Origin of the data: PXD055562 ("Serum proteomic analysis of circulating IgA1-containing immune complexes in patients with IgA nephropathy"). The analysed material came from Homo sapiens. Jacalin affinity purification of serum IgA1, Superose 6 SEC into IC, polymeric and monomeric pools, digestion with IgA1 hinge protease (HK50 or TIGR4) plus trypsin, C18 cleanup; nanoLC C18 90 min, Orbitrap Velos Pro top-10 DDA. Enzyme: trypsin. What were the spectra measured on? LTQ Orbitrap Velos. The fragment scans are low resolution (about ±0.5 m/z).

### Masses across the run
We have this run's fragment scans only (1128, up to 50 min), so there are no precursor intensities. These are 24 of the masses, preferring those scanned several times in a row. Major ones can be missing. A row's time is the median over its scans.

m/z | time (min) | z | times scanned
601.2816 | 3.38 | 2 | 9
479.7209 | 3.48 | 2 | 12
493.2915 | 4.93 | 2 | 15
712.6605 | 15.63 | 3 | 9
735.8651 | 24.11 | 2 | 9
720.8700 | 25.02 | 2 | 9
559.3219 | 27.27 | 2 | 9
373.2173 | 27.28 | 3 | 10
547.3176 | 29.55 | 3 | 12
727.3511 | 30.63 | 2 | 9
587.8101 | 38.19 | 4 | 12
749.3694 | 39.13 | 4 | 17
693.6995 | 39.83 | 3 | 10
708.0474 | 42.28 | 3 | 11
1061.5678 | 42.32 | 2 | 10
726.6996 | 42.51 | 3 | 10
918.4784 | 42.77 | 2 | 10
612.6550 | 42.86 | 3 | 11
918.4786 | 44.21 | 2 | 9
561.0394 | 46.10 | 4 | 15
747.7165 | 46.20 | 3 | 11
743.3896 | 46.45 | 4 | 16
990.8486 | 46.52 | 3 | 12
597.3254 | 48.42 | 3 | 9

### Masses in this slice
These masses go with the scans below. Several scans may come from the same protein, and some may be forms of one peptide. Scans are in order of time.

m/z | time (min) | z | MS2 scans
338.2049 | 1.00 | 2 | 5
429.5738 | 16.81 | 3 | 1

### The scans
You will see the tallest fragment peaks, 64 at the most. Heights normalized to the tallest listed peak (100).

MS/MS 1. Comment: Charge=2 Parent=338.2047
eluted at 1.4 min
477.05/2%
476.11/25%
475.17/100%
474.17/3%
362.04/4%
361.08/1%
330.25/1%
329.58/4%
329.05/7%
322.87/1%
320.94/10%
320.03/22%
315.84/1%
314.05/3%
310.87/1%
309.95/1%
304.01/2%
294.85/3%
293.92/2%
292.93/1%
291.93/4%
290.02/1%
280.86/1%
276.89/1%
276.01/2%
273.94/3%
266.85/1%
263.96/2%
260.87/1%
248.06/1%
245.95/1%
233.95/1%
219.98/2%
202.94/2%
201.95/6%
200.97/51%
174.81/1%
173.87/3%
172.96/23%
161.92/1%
Fragment matches: no assignments
Suggested sequence: none found

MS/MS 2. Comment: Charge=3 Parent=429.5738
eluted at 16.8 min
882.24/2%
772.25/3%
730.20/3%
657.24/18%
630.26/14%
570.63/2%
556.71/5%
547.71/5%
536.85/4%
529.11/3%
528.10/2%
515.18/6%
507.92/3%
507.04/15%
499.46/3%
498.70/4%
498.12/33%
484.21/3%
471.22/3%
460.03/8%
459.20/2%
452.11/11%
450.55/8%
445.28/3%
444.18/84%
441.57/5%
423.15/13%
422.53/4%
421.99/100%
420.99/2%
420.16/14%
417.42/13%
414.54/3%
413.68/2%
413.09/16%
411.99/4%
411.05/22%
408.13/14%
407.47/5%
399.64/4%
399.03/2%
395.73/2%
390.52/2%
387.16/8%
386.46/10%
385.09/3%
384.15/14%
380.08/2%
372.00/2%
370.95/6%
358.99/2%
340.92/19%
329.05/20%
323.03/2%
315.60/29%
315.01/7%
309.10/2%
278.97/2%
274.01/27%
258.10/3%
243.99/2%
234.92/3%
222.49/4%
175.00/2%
Fragment matches:
y1: 175.00
y5^2: 258.10
y2: 274.01
y6^2: 315.60
b7^2: 329.05
b4: 384.15
b4 isotope: 385.09
b8^2: 386.46
y3: 387.16
b9-H2O^2: 413.09
b9^2: 421.99
y4: 444.18
y4 isotope: 445.28
y9^2: 452.11
b5: 471.22
b11-H2O^2 or y5-NH3: 498.12
b11^2: 507.04
y5: 515.18
b12^2: 556.71
y6: 630.26
b7: 657.24
b8: 772.25
Suggested sequence: KAAISGEN(+0.98)AGLVR, almost certain

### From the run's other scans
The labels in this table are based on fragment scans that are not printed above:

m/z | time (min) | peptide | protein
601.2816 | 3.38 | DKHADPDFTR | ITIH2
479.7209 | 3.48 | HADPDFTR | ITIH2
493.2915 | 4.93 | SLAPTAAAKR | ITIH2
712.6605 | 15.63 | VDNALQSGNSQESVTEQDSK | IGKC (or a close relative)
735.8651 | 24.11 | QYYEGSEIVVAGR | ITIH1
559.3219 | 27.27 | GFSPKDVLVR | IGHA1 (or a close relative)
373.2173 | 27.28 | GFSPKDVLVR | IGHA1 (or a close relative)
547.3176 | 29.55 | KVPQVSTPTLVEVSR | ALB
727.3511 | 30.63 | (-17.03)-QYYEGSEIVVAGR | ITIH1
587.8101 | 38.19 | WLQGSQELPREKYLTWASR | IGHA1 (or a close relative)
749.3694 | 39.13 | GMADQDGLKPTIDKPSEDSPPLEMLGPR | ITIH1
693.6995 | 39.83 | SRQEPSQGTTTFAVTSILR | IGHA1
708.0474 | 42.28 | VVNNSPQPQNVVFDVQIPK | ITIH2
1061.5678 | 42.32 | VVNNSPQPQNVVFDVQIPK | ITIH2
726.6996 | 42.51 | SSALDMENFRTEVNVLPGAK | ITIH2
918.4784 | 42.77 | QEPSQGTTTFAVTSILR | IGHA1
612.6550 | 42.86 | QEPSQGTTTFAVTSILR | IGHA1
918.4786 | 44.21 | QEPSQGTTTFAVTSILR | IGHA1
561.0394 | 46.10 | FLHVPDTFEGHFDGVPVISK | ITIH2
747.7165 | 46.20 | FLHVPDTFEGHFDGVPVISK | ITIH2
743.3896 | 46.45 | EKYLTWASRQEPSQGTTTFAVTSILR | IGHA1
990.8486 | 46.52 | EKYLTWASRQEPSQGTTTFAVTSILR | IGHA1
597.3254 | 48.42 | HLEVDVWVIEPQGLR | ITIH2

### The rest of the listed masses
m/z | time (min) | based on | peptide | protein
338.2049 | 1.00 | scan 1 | no label | -
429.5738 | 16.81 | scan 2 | KAAISGEN(+0.98)AGLVR | ITIH1
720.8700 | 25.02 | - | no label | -